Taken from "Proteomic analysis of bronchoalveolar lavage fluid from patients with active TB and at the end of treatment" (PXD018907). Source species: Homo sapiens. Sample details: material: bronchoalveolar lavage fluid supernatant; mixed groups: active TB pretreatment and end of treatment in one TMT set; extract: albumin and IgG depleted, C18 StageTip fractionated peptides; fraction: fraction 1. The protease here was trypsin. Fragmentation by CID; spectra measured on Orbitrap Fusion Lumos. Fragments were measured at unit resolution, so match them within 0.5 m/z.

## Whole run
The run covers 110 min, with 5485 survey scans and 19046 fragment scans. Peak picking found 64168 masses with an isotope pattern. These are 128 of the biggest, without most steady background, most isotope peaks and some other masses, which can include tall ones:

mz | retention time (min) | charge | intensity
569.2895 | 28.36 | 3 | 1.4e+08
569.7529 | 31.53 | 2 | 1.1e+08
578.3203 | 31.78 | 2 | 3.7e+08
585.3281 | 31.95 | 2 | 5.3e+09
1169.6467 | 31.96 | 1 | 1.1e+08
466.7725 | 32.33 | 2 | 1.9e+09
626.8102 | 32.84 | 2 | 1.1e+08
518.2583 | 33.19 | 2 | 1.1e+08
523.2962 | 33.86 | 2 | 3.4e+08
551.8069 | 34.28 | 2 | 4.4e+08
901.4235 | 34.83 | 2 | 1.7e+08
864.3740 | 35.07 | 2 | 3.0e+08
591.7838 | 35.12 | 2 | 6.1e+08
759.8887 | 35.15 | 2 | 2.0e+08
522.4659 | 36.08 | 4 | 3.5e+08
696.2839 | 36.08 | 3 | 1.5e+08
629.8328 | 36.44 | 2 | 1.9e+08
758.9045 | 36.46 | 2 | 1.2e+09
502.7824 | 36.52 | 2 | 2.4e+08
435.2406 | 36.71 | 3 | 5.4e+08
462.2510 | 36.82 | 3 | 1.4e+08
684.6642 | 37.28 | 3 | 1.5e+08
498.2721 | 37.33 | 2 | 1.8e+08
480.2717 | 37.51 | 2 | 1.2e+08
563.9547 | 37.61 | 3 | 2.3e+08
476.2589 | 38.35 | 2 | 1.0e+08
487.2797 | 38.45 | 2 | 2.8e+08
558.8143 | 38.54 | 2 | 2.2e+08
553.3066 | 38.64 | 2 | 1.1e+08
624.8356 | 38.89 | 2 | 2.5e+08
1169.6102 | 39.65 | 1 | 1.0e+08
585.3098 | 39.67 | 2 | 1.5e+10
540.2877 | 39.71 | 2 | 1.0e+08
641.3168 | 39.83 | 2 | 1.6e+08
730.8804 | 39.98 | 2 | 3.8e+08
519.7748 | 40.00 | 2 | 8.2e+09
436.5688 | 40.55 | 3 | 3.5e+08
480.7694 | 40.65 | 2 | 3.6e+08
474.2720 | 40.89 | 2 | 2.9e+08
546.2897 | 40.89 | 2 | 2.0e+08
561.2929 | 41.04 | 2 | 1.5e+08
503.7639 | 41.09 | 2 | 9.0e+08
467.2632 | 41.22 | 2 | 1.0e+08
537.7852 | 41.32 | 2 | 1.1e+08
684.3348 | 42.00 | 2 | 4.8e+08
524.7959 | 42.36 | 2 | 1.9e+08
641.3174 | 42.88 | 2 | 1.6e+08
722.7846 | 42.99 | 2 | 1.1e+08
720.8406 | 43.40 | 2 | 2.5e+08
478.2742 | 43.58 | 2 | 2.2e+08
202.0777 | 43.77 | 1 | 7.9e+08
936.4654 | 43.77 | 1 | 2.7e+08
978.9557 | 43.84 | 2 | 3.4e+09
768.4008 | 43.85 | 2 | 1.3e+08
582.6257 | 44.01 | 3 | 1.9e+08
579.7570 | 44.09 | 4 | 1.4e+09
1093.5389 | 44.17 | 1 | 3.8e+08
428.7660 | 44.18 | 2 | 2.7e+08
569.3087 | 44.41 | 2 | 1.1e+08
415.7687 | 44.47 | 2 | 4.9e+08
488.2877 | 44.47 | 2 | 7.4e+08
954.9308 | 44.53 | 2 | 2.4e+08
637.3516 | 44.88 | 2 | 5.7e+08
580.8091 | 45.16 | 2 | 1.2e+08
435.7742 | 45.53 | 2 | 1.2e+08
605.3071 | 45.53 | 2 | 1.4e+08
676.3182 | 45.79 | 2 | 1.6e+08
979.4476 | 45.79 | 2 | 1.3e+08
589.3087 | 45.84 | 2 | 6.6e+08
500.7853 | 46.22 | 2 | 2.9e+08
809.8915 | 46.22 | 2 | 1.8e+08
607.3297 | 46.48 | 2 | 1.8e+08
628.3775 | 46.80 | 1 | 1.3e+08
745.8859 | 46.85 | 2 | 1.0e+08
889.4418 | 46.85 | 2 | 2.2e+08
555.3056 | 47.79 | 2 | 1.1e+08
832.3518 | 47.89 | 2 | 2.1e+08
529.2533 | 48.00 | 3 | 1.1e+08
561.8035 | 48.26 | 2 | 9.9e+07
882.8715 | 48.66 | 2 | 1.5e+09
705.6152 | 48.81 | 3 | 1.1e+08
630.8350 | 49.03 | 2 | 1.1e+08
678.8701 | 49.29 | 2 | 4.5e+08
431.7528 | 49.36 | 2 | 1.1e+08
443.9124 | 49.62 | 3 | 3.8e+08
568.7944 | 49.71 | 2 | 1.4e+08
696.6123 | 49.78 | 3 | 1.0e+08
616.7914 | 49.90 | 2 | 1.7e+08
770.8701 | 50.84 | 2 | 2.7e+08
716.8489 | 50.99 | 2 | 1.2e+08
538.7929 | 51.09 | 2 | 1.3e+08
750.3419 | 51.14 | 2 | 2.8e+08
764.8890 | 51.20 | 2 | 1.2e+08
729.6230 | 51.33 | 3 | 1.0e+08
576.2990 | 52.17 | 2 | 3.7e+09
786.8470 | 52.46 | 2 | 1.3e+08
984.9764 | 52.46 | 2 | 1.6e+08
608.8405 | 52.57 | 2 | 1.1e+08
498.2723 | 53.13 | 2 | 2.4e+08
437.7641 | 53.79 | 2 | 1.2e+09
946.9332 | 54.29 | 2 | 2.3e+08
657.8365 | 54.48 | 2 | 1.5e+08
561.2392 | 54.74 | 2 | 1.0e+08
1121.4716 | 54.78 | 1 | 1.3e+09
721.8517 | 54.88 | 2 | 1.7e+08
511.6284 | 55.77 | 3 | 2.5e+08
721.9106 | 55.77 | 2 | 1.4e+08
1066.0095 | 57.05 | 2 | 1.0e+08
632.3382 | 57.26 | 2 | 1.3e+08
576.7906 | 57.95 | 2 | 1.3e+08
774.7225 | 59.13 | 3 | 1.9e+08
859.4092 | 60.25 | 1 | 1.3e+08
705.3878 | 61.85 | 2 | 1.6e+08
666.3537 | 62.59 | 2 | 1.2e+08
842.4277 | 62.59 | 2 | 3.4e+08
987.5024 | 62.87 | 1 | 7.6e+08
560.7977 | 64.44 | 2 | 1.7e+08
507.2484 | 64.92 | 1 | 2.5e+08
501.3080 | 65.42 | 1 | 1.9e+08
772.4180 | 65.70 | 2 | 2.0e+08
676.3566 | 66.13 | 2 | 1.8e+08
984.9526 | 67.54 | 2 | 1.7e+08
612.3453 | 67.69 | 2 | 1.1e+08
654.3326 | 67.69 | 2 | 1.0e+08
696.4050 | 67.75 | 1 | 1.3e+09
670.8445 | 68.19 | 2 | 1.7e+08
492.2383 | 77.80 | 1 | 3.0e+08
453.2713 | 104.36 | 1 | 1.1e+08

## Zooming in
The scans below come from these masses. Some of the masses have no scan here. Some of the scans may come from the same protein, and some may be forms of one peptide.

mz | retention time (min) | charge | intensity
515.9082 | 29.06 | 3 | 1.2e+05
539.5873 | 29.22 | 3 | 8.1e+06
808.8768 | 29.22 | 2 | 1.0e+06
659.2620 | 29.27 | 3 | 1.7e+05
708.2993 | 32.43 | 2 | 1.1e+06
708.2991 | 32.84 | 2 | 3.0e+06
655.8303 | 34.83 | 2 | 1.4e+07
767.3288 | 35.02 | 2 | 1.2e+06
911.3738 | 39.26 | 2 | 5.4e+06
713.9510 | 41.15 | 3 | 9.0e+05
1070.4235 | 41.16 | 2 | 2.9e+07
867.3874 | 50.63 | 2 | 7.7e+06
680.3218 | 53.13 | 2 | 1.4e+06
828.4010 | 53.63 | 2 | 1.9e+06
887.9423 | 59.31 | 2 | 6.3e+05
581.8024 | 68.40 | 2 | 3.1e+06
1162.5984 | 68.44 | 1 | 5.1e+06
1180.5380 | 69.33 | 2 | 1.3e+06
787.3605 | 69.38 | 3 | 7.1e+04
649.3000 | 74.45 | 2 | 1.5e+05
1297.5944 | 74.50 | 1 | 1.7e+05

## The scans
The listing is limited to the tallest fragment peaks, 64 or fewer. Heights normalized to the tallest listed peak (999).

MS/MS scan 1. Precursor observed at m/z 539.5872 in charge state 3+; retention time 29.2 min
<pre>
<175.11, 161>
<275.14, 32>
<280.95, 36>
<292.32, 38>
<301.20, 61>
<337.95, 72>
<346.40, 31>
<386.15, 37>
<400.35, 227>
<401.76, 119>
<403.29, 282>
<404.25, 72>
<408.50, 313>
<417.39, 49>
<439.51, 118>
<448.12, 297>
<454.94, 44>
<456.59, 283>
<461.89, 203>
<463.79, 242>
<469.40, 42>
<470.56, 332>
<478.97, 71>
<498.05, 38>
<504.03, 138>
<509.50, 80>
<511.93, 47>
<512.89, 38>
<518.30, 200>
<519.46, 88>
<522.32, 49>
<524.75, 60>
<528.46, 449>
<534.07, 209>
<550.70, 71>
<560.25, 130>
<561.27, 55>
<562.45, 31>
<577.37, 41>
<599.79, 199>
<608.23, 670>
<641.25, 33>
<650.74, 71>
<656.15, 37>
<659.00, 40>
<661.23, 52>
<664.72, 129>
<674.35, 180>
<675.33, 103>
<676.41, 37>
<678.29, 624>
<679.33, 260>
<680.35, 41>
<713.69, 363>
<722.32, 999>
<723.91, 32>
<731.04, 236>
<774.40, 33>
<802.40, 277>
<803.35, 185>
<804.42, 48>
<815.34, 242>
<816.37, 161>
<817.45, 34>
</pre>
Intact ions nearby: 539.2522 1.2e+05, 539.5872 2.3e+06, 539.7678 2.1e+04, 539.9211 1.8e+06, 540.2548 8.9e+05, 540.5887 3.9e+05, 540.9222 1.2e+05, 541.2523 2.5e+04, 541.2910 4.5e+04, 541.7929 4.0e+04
Proposed sequence: [TMT6plex]-AVC[Carbamidomethyl]NQHC[Carbamidomethyl]DIDR
Reliability: near certain, 99%
Could also be: n/a
Source protein: Mucin-5B (MUC5B, Q9HC84)
Peak assignments:
722.32,b10²⁺
608.23,b8²⁺
678.29,y5
470.56,b6²⁺
408.50,y6²⁺
403.29,y3
802.40,b5
679.33,y5 isotope
815.34,y6
400.35,b2
518.30,y4
803.35,b5 isotope
674.35,b4
175.11,y1
816.37,y6 isotope
560.25,b3
664.72,b9²⁺
401.76,b5²⁺
675.33,b4 isotope
519.46,y4 isotope
404.25,y3 isotope
301.20,b1
561.27,b3 isotope
661.23,y5-NH3
659.00,y10²⁺

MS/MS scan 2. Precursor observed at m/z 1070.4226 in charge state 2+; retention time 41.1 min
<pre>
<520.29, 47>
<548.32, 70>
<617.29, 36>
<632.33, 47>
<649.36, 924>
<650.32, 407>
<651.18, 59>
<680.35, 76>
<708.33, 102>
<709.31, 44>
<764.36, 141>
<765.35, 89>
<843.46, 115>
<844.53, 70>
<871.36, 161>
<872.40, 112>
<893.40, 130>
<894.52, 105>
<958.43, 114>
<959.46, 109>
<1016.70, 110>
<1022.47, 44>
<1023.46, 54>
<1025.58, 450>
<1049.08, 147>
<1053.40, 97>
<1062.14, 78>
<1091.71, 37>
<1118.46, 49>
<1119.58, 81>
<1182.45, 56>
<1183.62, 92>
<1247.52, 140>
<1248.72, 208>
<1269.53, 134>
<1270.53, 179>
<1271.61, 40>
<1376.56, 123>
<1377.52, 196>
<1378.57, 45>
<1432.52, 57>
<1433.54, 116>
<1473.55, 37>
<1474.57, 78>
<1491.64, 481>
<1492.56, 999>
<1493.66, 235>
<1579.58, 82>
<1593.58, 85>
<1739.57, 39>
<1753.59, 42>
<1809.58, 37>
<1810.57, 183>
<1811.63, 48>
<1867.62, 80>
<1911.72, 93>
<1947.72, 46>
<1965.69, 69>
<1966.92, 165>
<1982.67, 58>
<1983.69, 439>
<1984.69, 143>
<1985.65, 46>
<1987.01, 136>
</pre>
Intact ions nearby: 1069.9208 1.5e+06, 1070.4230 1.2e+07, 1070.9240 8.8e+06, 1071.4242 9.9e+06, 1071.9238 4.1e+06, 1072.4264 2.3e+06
Proposed sequence: [TMT6plex]-TGC[Carbamidomethyl]C[Carbamidomethyl]YSC[Carbamidomethyl]EEDSC[Carbamidomethyl]QVR
Reliability: near certain, 99%
Could also be: n/a
Source protein: Mucin-5B (MUC5B, Q9HC84)
Peak assignments:
649.36,y5
1491.64,b10
650.32,y5 isotope
871.36,b5
764.36,y6
1247.52,b8
1269.53,y10
893.40,y7
1376.56,b9
843.46,a5
958.43,b6
872.40,b5 isotope
708.33,b4
765.35,y6 isotope
1474.57,b10-NH3
680.35,a4
548.32,b3
1965.69,b14
1432.52,y11
1182.45,y9
1118.46,b7
520.29,a3
632.33,y5-NH3
1947.72,b14-H2O
1022.47,y8
709.31,b4 isotope
1809.58,y14
1473.55,b10-H2O

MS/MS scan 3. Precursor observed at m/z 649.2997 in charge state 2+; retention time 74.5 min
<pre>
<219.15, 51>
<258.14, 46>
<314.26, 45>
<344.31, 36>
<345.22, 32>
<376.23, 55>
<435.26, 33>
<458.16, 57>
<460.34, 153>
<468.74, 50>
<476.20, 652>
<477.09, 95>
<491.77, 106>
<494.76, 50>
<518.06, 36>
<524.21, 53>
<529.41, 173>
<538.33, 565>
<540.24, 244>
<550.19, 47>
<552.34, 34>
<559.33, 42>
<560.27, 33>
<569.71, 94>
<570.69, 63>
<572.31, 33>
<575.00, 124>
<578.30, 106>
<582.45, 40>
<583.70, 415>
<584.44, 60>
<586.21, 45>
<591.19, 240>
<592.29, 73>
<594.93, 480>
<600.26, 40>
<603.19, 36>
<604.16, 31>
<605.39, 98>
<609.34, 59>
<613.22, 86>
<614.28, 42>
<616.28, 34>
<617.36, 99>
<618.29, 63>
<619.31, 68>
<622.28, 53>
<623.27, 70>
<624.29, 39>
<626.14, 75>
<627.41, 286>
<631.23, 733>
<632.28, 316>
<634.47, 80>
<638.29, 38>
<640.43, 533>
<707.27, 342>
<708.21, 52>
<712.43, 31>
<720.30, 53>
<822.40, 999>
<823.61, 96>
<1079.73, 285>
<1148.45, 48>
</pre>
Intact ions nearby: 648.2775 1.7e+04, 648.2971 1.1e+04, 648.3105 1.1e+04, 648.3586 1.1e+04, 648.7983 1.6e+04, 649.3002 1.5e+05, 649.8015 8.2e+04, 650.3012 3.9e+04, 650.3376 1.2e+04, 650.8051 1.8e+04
Proposed sequence: [TMT6plex]-NSFEDPC[Carbamidomethyl]SL
Reliability: near certain, 99%
Could also be: n/a
Source protein: Mucin-5B (MUC5B, Q9HC84) (or a close relative)
Peak assignments:
822.40,b5
476.20,y4
640.43,p-H2O²⁺
707.27,b4
591.19,y5
578.30,b3
477.09,y4 isotope
592.29,y5 isotope
458.16,y4-H2O
720.30,y6
708.21,b4 isotope
219.15,y2
1148.45,b8-H2O
344.31,b1

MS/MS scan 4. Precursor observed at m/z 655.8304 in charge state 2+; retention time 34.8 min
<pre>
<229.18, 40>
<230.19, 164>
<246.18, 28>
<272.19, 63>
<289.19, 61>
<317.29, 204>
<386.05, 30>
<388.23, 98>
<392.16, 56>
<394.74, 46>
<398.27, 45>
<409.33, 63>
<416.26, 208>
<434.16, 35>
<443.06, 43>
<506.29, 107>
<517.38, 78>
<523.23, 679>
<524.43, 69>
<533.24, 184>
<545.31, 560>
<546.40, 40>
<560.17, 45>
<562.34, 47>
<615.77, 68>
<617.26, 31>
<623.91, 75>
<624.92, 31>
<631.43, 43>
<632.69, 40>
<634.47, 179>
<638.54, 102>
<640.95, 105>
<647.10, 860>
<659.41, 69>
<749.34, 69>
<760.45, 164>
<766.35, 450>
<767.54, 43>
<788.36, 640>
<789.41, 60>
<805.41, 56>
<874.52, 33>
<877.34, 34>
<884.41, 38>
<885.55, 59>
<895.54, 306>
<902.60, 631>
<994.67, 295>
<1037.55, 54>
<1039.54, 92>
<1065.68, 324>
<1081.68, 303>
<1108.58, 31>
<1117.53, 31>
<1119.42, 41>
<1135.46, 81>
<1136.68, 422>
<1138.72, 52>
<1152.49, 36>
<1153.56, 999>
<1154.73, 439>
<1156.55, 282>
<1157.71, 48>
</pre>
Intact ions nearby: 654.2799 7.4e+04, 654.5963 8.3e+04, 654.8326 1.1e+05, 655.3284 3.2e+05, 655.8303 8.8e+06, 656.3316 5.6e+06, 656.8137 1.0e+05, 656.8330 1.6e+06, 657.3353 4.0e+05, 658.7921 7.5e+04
Proposed sequence: [TMT6plex]-SVENENYAR
Reliability: near certain, 99%
Could also be: n/a
Source protein: Mucin-5B (MUC5B, Q9HC84)
Peak assignments:
647.10,p-H2O²⁺
523.23,y4
788.36,b5
902.60,b6
545.31,b3
766.35,y6
1136.68,b8
1065.68,b7
895.54,y7
994.67,y8
416.26,b2
317.29,b1
634.47,y5-H2O
760.45,a5
506.29,y4-NH3
388.23,a2
517.38,a3
659.41,b4
524.43,y4 isotope
749.34,y6-NH3
409.33,y3
289.19,a1
789.41,b5 isotope
885.55,b6-NH3
1037.55,a7
398.27,b2-H2O
631.43,a4
767.54,y6 isotope
229.18,y2-NH3
546.40,b3 isotope
884.41,b6-H2O
877.34,y7-H2O
874.52,a6
1108.58,a8
246.18,y2

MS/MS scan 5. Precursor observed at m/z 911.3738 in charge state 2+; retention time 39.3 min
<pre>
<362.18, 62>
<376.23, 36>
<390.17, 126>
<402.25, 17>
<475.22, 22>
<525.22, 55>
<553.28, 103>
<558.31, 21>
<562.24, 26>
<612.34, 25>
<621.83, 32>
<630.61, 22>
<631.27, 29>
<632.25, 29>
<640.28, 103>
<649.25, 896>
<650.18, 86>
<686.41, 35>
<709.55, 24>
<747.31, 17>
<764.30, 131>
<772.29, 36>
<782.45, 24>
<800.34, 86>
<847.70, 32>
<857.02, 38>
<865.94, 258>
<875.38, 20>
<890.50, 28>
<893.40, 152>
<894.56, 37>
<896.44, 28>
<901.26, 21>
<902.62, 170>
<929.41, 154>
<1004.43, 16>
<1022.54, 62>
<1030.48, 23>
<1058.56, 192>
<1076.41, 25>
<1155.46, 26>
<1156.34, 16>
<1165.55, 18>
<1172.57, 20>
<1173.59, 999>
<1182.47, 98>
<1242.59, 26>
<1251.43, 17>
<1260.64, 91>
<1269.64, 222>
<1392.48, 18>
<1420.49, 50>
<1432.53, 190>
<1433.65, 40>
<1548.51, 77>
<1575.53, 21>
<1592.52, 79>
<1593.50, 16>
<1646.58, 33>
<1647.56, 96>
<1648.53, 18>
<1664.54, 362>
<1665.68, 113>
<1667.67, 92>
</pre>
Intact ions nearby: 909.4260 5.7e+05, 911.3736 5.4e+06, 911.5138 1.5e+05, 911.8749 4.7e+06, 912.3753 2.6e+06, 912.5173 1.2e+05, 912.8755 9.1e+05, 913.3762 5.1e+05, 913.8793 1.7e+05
Against scan 2, the neutral mass is about 318.10 Da lighter. The peaks in common include that scan's y5, y6, y7, y8, y9, y10 and y11. Moved by the same mass: that scan's b4 to 390.17 (b1 here), b5 to 553.28 (b2 here), b6 to 640.28 (b3 here), b7 to 800.34 (b4 here), b8 to 929.41 (b5 here).
Proposed sequence: [TMT6plex]-C[Carbamidomethyl]YSC[Carbamidomethyl]EEDSC[Carbamidomethyl]QVR
Reliability: near certain, 99%
Could also be: n/a
Source protein: Mucin-5B (MUC5B, Q9HC84)
Peak assignments:
1173.59,b7
649.25,y5
1269.64,y10
1058.56,b6
1432.53,y11
902.62,p-H2O²⁺
929.41,b5
893.40,y7
764.30,y6
390.17,b1
640.28,b3
553.28,b2
1182.47,y9
1647.56,b11
1260.64,b8
650.18,y5 isotope
800.34,b4
1548.51,b10
1022.54,y8
362.18,a1
525.22,a2
1420.49,b9
1433.65,y11 isotope
894.56,y7 isotope
772.29,a4
632.25,y5-NH3
631.27,y5-H2O
1155.46,b7-H2O
562.24,y4
1242.59,b8-H2O
612.34,a3
782.45,b4-H2O
1030.48,a6
901.26,a5
875.38,y7-H2O
1648.53,b11 isotope
747.31,y6-NH3
1251.43,y10-H2O
402.25,y3
1004.43,y8-H2O
1156.34,b7-H2O isotope

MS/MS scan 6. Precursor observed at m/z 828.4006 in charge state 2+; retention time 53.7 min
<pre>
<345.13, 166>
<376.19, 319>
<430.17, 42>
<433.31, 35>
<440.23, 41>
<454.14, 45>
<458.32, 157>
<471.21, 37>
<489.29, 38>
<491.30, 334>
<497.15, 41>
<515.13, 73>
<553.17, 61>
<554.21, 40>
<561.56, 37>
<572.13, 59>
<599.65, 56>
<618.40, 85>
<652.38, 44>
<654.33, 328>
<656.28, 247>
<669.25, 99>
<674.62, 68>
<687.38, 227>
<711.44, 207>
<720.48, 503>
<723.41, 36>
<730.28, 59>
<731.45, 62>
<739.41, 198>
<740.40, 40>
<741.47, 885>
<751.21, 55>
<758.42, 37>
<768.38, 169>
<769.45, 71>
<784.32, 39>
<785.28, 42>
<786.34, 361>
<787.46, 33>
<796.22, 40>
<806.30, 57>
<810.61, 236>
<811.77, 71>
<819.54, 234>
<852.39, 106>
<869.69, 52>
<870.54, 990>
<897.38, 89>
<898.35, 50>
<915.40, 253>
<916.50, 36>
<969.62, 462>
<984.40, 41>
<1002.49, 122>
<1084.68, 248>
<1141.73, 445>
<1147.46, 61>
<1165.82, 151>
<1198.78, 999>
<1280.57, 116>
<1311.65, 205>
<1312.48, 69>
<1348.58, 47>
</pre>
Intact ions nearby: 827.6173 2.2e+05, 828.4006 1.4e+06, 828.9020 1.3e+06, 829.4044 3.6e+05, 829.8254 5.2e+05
Proposed sequence: SEQLGGDVESYDK[TMT6plex]
Reliability: near certain, 99%
Could also be: n/a
Source protein: Mucin-5B (MUC5B, Q9HC84)
Peak assignments:
1198.78,y9
870.54,y5
741.47,y4
720.48,y11²⁺
969.62,y6
1141.73,y8
786.34,b8
491.30,y2
654.33,y3
376.19,y1
915.40,b9
1084.68,y7
656.28,y10²⁺
819.54,p-H2O²⁺
687.38,b7
711.44,y11-H2O²⁺
1311.65,y10
768.38,b8-H2O
345.13,b3
458.32,b4
1002.49,b10
1280.57,b12
852.39,y5-H2O
669.25,b7-H2O
897.38,b9-H2O
515.13,b5
1312.48,y10 isotope
1147.46,b11-H2O
430.17,a4
440.23,b4-H2O
497.15,b5-H2O
984.40,b10-H2O
758.42,a8
723.41,y4-H2O
916.50,b9 isotope
787.46,b8 isotope

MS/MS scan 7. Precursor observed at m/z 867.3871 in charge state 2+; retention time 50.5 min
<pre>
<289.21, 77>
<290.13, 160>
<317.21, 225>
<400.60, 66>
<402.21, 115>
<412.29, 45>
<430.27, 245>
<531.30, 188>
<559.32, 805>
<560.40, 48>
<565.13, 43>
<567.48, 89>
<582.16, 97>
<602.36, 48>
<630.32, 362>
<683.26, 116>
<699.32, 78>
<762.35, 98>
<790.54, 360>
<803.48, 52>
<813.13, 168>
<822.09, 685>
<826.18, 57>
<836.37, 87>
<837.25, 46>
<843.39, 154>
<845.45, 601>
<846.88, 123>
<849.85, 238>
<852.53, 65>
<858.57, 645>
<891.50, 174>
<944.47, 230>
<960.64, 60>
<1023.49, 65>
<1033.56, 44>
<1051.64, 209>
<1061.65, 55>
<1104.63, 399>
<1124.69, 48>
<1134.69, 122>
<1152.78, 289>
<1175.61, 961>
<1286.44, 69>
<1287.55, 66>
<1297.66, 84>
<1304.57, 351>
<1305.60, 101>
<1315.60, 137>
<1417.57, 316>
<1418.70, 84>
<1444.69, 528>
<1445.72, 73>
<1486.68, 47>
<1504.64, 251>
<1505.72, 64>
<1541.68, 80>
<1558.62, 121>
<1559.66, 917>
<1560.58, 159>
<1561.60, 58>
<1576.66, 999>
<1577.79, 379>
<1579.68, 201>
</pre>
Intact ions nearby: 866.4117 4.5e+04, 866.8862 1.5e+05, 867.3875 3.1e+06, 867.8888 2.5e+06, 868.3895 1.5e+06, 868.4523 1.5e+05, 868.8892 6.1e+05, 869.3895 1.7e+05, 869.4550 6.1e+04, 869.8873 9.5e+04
Proposed sequence: [TMT6plex]-SLEAC[Carbamidomethyl]TC[Carbamidomethyl]TYEDR
Reliability: near certain, 99%
Could also be: n/a
Source protein: Mucin-5B (MUC5B, Q9HC84)
Peak assignments:
1175.61,y9
1559.66,b11
559.32,b3
858.57,p-H2O²⁺
1444.69,b10
1104.63,y8
630.32,b4
790.54,b5
1304.57,y10
1417.57,y11
1152.78,b8
430.27,b2
944.47,y7
317.21,b1
1051.64,b7
531.30,a3
891.50,b6
290.13,y2
1560.58,b11 isotope
843.39,y6
1315.60,b9
1134.69,b8-H2O
683.26,y5
402.21,a2 or y3-NH3
1305.60,y10 isotope
762.35,a5
582.16,y4
1418.70,y11 isotope
1297.66,b9-H2O
1541.68,b11-H2O
289.21,a1
1445.72,b10 isotope
1286.44,y10-H2O
1023.49,a7
560.40,b3 isotope
1124.69,a8
602.36,a4
412.29,b2-H2O
1033.56,b7-H2O
565.13,y4-NH3

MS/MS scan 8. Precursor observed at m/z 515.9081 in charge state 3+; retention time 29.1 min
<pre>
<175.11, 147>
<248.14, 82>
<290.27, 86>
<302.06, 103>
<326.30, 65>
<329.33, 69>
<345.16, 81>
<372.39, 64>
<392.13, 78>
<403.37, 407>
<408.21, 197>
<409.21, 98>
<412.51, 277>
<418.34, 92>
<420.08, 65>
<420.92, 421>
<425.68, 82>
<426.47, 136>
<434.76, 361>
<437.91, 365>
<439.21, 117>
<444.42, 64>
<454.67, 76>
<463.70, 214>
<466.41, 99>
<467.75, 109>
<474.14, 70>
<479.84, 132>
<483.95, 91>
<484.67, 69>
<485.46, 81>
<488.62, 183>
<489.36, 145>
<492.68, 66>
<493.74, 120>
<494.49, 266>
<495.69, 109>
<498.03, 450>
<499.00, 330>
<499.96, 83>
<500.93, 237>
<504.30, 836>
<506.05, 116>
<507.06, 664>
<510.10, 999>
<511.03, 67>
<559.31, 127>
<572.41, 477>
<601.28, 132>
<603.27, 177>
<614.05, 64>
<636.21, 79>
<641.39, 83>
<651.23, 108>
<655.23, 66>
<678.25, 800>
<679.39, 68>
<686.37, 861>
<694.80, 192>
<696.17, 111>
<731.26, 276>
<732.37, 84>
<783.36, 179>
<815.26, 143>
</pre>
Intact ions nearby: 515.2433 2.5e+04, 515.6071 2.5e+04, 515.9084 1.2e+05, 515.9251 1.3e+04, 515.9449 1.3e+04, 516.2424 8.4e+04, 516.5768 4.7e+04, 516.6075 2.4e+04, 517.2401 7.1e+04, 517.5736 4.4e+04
Compared with scan 1, the neutral mass is about 71.04 Da lighter. Shared peaks include scan 1's y1, y3, y5, y6 and y6²⁺. Shifted by that mass, divided by the ion's charge: that scan's b2 to 329.33 (b1 here), b3 to 489.36 (b2 here), b4 to 603.27 (b3 here), b5 to 731.26 (b4 here), b6²⁺ to 434.76 (b5²⁺ here).
Proposed sequence: [TMT6plex]-VC[Carbamidomethyl]NQHC[Carbamidomethyl]DIDR
Reliability: near certain, 99%
Could also be: n/a
Source protein: Mucin-5B (MUC5B, Q9HC84)
Peak assignments:
510.10,p-H2O³⁺
686.37,b9²⁺
678.25,y5
572.41,b7²⁺
403.37,y3
434.76,b5²⁺
731.26,b4
408.21,y6²⁺
603.27,b3
175.11,y1
489.36,b2
815.26,y6
290.27,y2
732.37,b4 isotope
329.33,b1
679.39,y5 isotope

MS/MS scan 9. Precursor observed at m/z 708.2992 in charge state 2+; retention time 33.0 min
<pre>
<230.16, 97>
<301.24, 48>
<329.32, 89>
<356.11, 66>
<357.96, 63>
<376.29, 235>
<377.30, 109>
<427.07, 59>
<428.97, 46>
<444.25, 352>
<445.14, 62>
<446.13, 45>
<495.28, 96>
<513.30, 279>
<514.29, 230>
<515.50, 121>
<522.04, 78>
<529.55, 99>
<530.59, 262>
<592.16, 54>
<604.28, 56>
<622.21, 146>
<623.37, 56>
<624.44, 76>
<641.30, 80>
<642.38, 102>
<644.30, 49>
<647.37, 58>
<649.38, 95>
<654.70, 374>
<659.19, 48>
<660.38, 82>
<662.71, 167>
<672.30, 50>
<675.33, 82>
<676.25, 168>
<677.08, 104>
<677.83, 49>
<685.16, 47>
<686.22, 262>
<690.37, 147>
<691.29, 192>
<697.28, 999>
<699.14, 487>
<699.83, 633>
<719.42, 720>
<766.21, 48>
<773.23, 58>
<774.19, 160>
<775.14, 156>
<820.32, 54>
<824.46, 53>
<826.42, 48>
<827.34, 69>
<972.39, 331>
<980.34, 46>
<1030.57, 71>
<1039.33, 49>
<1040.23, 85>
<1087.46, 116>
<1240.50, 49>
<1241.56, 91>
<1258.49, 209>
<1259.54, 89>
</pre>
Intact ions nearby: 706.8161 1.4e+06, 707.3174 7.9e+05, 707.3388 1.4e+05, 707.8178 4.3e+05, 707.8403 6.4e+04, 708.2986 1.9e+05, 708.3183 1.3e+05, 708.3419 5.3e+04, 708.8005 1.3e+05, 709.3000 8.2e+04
Proposed sequence: [TMT6plex]-VDC[Carbamidomethyl]N[Deamidated]TC[Carbamidomethyl]TC[Carbamidomethyl]R
Reliability: near certain, 99%
Could also be: n/a
Source protein: Mucin-5B (MUC5B, Q9HC84)
Peak assignments:
697.28,y5
719.42,b4
699.14,p-H2O²⁺
444.25,b2
972.39,y7
1087.46,y8
1241.56,b8
329.32,b1
445.14,b2 isotope
604.28,b3
820.32,b5
301.24,a1
980.34,b6

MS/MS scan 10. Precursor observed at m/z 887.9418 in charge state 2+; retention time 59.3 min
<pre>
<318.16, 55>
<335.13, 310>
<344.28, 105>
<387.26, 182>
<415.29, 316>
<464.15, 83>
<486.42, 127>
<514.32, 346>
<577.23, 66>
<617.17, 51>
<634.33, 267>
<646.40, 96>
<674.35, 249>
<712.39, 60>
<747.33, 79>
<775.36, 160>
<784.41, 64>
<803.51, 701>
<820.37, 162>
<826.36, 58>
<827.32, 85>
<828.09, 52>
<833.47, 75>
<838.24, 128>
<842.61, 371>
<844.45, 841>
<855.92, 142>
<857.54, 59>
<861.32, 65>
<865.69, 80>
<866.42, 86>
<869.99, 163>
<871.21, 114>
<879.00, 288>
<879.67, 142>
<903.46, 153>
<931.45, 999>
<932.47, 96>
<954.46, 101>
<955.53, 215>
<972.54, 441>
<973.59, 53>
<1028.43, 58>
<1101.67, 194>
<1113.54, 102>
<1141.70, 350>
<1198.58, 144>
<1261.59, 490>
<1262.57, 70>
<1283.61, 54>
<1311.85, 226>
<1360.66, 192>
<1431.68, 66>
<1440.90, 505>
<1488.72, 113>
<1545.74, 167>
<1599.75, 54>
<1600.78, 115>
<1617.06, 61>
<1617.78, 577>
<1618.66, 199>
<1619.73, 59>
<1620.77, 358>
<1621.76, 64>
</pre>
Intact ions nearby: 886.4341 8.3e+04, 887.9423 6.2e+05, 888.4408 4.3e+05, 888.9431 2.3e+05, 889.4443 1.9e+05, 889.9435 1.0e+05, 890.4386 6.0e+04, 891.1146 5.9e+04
Proposed sequence: [TMT6plex]-GGAVC[Carbamidomethyl]EQPLGLEC[Carbamidomethyl]R
Reliability: near certain, 99%
Could also be: n/a
Source protein: Mucin-5B (MUC5B, Q9HC84)
Peak assignments:
931.45,b7
844.45,y7
803.51,b6
1440.90,b12
1261.59,y10
972.54,y8
1141.70,b9
514.32,b4
415.29,b3
335.13,y2
879.00,p-H2O²⁺
634.33,y5
674.35,b5
1311.85,b11
955.53,y8-NH3
1101.67,y9
1360.66,y11
387.26,a3
775.36,a6
903.46,a7
1198.58,b10
486.42,a4
1600.78,b13
1488.72,y13
344.28,b2
954.46,y8-H2O
646.40,a5
932.47,b7 isotope
464.15,y3
747.33,y6
1262.57,y10 isotope
577.23,y4
1431.68,y12
1028.43,b8
826.36,y7-H2O
318.16,y2-NH3
973.59,y8 isotope
617.17,y5-NH3

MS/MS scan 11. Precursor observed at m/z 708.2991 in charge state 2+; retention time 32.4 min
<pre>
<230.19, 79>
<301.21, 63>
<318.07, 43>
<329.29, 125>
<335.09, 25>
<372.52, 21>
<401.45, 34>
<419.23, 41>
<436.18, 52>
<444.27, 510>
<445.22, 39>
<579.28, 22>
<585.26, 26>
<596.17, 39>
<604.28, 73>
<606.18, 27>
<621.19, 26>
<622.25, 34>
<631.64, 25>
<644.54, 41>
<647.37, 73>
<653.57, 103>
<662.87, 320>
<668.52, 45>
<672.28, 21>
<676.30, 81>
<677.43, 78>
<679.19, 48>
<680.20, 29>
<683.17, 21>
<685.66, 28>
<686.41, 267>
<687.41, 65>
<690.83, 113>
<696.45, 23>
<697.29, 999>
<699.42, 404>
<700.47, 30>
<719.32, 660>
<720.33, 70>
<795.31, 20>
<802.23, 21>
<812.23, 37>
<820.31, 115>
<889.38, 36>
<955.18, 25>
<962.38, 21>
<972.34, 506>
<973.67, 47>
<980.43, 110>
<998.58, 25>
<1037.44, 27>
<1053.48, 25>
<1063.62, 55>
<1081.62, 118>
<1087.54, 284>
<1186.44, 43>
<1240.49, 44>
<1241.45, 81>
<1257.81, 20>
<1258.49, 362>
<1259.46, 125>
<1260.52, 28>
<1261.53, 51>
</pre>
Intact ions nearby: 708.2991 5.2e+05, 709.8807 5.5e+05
Same precursor as scan 9. Recurring here: that scan's b3, b4, b5, b6, b8, y5, y7 and y8.
Proposed sequence: [TMT6plex]-VDC[Carbamidomethyl]N[Deamidated]TC[Carbamidomethyl]TC[Carbamidomethyl]R
Reliability: near certain, 99%
Could also be: n/a
Source protein: Mucin-5B (MUC5B, Q9HC84)
Peak assignments:
697.29,y5
719.32,b4
444.27,b2
972.34,y7
699.42,p-H2O²⁺
1087.54,y8
329.29,b1
1081.62,b7
820.31,b5
980.43,b6
1241.45,b8
604.28,b3
720.33,b4 isotope
301.21,a1
436.18,y3
679.19,y5-H2O
318.07,y2-NH3
419.23,y3-NH3
445.22,b2 isotope
596.17,y4
812.23,y6
1053.48,a7
335.09,y2
579.28,y4-NH3
962.38,b6-H2O
795.31,y6-NH3

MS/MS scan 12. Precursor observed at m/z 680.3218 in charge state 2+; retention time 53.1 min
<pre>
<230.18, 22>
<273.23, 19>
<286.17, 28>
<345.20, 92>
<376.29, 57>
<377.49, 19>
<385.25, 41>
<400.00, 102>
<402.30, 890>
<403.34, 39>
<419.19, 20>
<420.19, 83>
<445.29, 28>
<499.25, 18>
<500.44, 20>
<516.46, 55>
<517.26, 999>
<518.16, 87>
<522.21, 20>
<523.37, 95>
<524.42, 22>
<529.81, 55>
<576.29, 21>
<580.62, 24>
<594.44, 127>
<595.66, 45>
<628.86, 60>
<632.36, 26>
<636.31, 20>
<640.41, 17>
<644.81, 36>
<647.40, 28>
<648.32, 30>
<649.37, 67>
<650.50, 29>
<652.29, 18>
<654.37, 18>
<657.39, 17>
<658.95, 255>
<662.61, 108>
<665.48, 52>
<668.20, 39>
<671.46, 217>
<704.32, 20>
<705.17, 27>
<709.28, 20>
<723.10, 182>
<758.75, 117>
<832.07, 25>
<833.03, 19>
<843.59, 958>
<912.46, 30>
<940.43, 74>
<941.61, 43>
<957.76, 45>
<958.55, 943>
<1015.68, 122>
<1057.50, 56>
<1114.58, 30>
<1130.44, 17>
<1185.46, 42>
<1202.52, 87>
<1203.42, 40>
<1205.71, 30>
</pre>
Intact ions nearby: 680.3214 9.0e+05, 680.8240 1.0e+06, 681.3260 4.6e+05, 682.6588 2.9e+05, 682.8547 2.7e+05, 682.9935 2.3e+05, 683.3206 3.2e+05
Proposed sequence: no peptide assigned

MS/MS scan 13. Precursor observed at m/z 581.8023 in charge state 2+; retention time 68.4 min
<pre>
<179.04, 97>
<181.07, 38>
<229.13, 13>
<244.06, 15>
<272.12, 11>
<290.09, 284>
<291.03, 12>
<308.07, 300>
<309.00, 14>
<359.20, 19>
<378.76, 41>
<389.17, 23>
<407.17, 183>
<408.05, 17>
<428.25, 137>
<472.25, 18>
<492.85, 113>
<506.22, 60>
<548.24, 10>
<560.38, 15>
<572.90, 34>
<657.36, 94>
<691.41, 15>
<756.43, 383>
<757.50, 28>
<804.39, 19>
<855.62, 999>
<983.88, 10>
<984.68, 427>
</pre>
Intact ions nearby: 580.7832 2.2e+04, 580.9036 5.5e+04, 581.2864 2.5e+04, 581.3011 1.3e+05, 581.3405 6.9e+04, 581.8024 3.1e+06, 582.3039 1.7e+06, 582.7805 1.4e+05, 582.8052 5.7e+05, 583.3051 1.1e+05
Proposed sequence: [TMT6plex]-ELGQVVEC[Carbamidomethyl]
Reliability: near certain, 99%
Could also be: n/a
Source protein: Mucin-5B (MUC5B, Q9HC84)
Peak assignments:
855.62,b6
984.68,b7
756.43,b5
308.07,y2
290.09,y2-H2O
407.17,y3
179.04,y1
657.36,b4
506.22,y4
572.90,p-H2O²⁺
757.50,b5 isotope
389.17,y3-H2O
359.20,b1
472.25,b2
408.05,y3 isotope

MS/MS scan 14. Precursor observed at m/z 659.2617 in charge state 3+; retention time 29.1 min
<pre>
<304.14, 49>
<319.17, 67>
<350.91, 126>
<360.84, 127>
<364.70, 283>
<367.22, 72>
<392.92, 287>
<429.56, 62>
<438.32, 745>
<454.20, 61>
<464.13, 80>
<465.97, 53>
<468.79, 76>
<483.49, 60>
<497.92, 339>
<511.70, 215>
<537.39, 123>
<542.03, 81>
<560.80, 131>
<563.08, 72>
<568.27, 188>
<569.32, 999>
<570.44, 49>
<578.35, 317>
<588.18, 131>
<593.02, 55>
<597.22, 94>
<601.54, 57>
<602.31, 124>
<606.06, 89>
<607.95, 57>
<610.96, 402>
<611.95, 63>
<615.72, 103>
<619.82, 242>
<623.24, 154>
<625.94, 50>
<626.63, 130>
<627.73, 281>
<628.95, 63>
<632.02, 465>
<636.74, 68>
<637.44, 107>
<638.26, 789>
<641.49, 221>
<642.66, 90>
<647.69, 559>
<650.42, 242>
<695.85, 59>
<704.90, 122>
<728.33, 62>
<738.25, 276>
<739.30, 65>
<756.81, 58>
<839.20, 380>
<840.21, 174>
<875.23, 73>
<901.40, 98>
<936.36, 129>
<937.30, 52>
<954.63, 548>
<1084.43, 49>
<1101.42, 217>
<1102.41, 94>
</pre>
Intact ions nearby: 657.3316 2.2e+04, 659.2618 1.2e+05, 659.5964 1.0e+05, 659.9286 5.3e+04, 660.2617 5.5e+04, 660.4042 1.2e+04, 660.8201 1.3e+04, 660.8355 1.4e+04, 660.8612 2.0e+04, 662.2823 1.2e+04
Proposed sequence: [TMT6plex]-HSNC[Carbamidomethyl]M[Oxidation]FDTC[Carbamidomethyl]NC[Carbamidomethyl]ER
Reliability: near certain, 99%
Could also be: n/a
Source protein: Mucin-5B (MUC5B, Q9HC84)
Peak assignments:
569.32,b7²⁺
438.32,b5²⁺
954.63,y7
610.96,b8-H2O²⁺
839.20,y6
578.35,y4
364.70,b4²⁺
738.25,y5
619.82,b8²⁺
1101.42,y8
511.70,b6²⁺
568.27,b3
840.21,y6 isotope
704.90,y10²⁺
615.72,y9-H2O²⁺
901.40,b12²⁺
1102.41,y8 isotope
464.13,y3
468.79,y7-H2O²⁺
875.23,b5
367.22,b1
739.30,y5 isotope
728.33,b4
454.20,b2
695.85,y10-H2O²⁺
756.81,b10²⁺
304.14,y2

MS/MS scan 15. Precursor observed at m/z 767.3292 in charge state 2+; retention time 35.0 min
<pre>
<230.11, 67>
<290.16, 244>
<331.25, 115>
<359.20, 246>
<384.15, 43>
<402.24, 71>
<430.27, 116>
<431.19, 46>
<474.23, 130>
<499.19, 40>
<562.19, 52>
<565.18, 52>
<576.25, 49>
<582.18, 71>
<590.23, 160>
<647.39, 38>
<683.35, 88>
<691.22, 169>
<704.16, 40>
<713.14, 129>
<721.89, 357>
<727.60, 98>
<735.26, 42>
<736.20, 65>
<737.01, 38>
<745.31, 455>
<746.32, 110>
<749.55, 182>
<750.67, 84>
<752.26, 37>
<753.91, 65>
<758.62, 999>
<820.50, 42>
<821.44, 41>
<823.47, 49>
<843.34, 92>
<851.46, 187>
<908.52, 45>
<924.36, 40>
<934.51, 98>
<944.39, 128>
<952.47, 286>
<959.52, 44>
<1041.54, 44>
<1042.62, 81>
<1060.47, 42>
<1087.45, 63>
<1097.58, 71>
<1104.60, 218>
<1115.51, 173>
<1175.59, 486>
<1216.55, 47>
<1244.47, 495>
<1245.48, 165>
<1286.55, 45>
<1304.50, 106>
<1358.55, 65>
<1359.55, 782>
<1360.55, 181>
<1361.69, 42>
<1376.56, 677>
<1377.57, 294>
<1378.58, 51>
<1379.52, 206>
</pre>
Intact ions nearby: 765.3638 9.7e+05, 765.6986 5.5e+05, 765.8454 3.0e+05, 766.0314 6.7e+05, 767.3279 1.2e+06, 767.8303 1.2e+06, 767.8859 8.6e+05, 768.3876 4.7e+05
Against scan 7, the neutral mass is about 200.12 Da lighter. Recurring here: that scan's y2, y4, y5, y6, y7, y8 and y9. Shifted by that mass: scan 7's b3 to 359.20 (b1 here), b4 to 430.27 (b2 here), b5 to 590.23 (b3 here), b6 to 691.22 (b4 here), b7 to 851.46 (b5 here).
Proposed sequence: [TMT6plex]-EAC[Carbamidomethyl]TC[Carbamidomethyl]TYEDR
Reliability: near certain, 99%
Could also be: n/a
Source protein: Mucin-5B (MUC5B, Q9HC84)
Peak assignments:
758.62,p-H2O²⁺
1359.55,b9
1244.47,b8
1175.59,y9
952.47,b6
359.20,b1
290.16,y2
1104.60,y8
851.46,b5
1360.55,b9 isotope
1115.51,b7
691.22,b4
1245.48,b8 isotope
590.23,b3
944.39,y7
430.27,b2
331.25,a1
934.51,b6-H2O
843.34,y6
683.35,y5
1097.58,b7-H2O
582.18,y4
562.19,a3
565.18,y4-NH3
823.47,a5
1216.55,a8
431.19,b2 isotope
924.36,a6

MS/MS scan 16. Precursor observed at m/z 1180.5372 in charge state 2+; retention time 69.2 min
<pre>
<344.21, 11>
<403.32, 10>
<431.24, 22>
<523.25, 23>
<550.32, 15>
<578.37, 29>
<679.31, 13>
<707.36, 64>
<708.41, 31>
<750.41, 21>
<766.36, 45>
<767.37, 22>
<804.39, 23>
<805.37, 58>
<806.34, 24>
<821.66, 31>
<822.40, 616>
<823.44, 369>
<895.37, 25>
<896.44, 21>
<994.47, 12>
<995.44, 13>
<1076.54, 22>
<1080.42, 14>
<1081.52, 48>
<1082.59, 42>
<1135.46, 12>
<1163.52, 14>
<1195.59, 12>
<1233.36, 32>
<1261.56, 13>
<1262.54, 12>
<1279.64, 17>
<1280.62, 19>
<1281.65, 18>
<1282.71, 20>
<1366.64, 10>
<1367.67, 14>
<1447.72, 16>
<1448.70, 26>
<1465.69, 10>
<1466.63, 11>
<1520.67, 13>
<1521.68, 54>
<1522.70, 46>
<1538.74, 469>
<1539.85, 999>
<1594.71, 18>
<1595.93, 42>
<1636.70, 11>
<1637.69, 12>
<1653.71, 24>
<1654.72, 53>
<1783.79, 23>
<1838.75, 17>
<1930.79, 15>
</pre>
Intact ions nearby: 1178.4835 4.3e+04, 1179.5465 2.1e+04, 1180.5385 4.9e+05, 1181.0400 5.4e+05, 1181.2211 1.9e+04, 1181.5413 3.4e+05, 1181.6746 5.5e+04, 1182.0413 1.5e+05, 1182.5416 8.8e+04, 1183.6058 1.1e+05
Relative to scan 4, this peptide measures about 1049.41 Da heavier. Recurring here: that scan's y4, y6, y7 and y8. Moved by the same mass: scan 4's b1 to 1366.64 (b10 here), b2 to 1465.69 (b11 here), b3 to 1594.71 (b12 here).
Proposed sequence: [TMT6plex]-NSFEDPC[Carbamidomethyl]SLSVENENYAR
Reliability: near certain, 99%
Could also be: n/a
Source protein: Mucin-5B (MUC5B, Q9HC84)
Peak assignments:
822.40,b5
1538.74,y13
823.44,b5 isotope
707.36,b4
805.37,b5-NH3
1521.68,y13-NH3
1081.52,y9
1522.70,y13-NH3 isotope
766.36,y6
708.41,b4 isotope
578.37,b3
1448.70,b11-NH3
895.37,y7
1653.71,y14
806.34,b5-NH3 isotope
804.39,b5-H2O
523.25,y4
431.24,b2
767.37,y6 isotope
1594.71,b12
1447.72,b11-H2O
550.32,a3
1520.67,y13-H2O
1261.56,b9-H2O
994.47,y8
344.21,b1
1466.63,b11 isotope
1465.69,b11
1366.64,b10

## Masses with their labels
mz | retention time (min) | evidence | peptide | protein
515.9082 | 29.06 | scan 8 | [TMT6plex]-VC[Carbamidomethyl]NQHC[Carbamidomethyl]DIDR | MUC5B
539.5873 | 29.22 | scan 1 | [TMT6plex]-AVC[Carbamidomethyl]NQHC[Carbamidomethyl]DIDR | MUC5B
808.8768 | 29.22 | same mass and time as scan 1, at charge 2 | [TMT6plex]-AVC[Carbamidomethyl]NQHC[Carbamidomethyl]DIDR | MUC5B
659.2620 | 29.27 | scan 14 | [TMT6plex]-HSNC[Carbamidomethyl]M[Oxidation]FDTC[Carbamidomethyl]NC[Carbamidomethyl]ER | MUC5B
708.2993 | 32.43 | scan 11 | [TMT6plex]-VDC[Carbamidomethyl]N[Deamidated]TC[Carbamidomethyl]TC[Carbamidomethyl]R | MUC5B
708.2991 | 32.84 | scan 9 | [TMT6plex]-VDC[Carbamidomethyl]N[Deamidated]TC[Carbamidomethyl]TC[Carbamidomethyl]R | MUC5B
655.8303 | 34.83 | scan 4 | [TMT6plex]-SVENENYAR | MUC5B
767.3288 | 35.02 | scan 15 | [TMT6plex]-EAC[Carbamidomethyl]TC[Carbamidomethyl]TYEDR | MUC5B
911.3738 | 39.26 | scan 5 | [TMT6plex]-C[Carbamidomethyl]YSC[Carbamidomethyl]EEDSC[Carbamidomethyl]QVR | MUC5B
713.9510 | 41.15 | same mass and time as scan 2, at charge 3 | [TMT6plex]-TGC[Carbamidomethyl]C[Carbamidomethyl]YSC[Carbamidomethyl]EEDSC[Carbamidomethyl]QVR | MUC5B
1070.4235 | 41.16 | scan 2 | [TMT6plex]-TGC[Carbamidomethyl]C[Carbamidomethyl]YSC[Carbamidomethyl]EEDSC[Carbamidomethyl]QVR | MUC5B
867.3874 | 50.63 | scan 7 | [TMT6plex]-SLEAC[Carbamidomethyl]TC[Carbamidomethyl]TYEDR | MUC5B
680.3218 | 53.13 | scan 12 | unassigned | -
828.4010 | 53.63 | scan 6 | SEQLGGDVESYDK[TMT6plex] | MUC5B
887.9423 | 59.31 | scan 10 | [TMT6plex]-GGAVC[Carbamidomethyl]EQPLGLEC[Carbamidomethyl]R | MUC5B
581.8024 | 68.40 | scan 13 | [TMT6plex]-ELGQVVEC[Carbamidomethyl] | MUC5B
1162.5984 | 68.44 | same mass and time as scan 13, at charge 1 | [TMT6plex]-ELGQVVEC[Carbamidomethyl] | MUC5B
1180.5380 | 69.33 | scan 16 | [TMT6plex]-NSFEDPC[Carbamidomethyl]SLSVENENYAR | MUC5B
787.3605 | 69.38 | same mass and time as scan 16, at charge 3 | [TMT6plex]-NSFEDPC[Carbamidomethyl]SLSVENENYAR | MUC5B
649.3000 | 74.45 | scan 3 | [TMT6plex]-NSFEDPC[Carbamidomethyl]SL | MUC5B (or a close relative)
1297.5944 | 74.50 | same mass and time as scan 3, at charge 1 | [TMT6plex]-NSFEDPC[Carbamidomethyl]SL | MUC5B (or a close relative)

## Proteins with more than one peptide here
- Scans 1, 2, 3, 4, 5, 6, 7, 8, 9, 10, 11, 13, 14, 15 and 16: 14 peptides of Mucin-5B (MUC5B, Q9HC84). These scans cover residues 602-619, 645-657, 872-880, 1255-1266, 1520-1532, 2348-2361, 2372-2379, 4971-4981 and 5647-5661 of its 5762 residues. 1 of the peptides could also come from a close relative.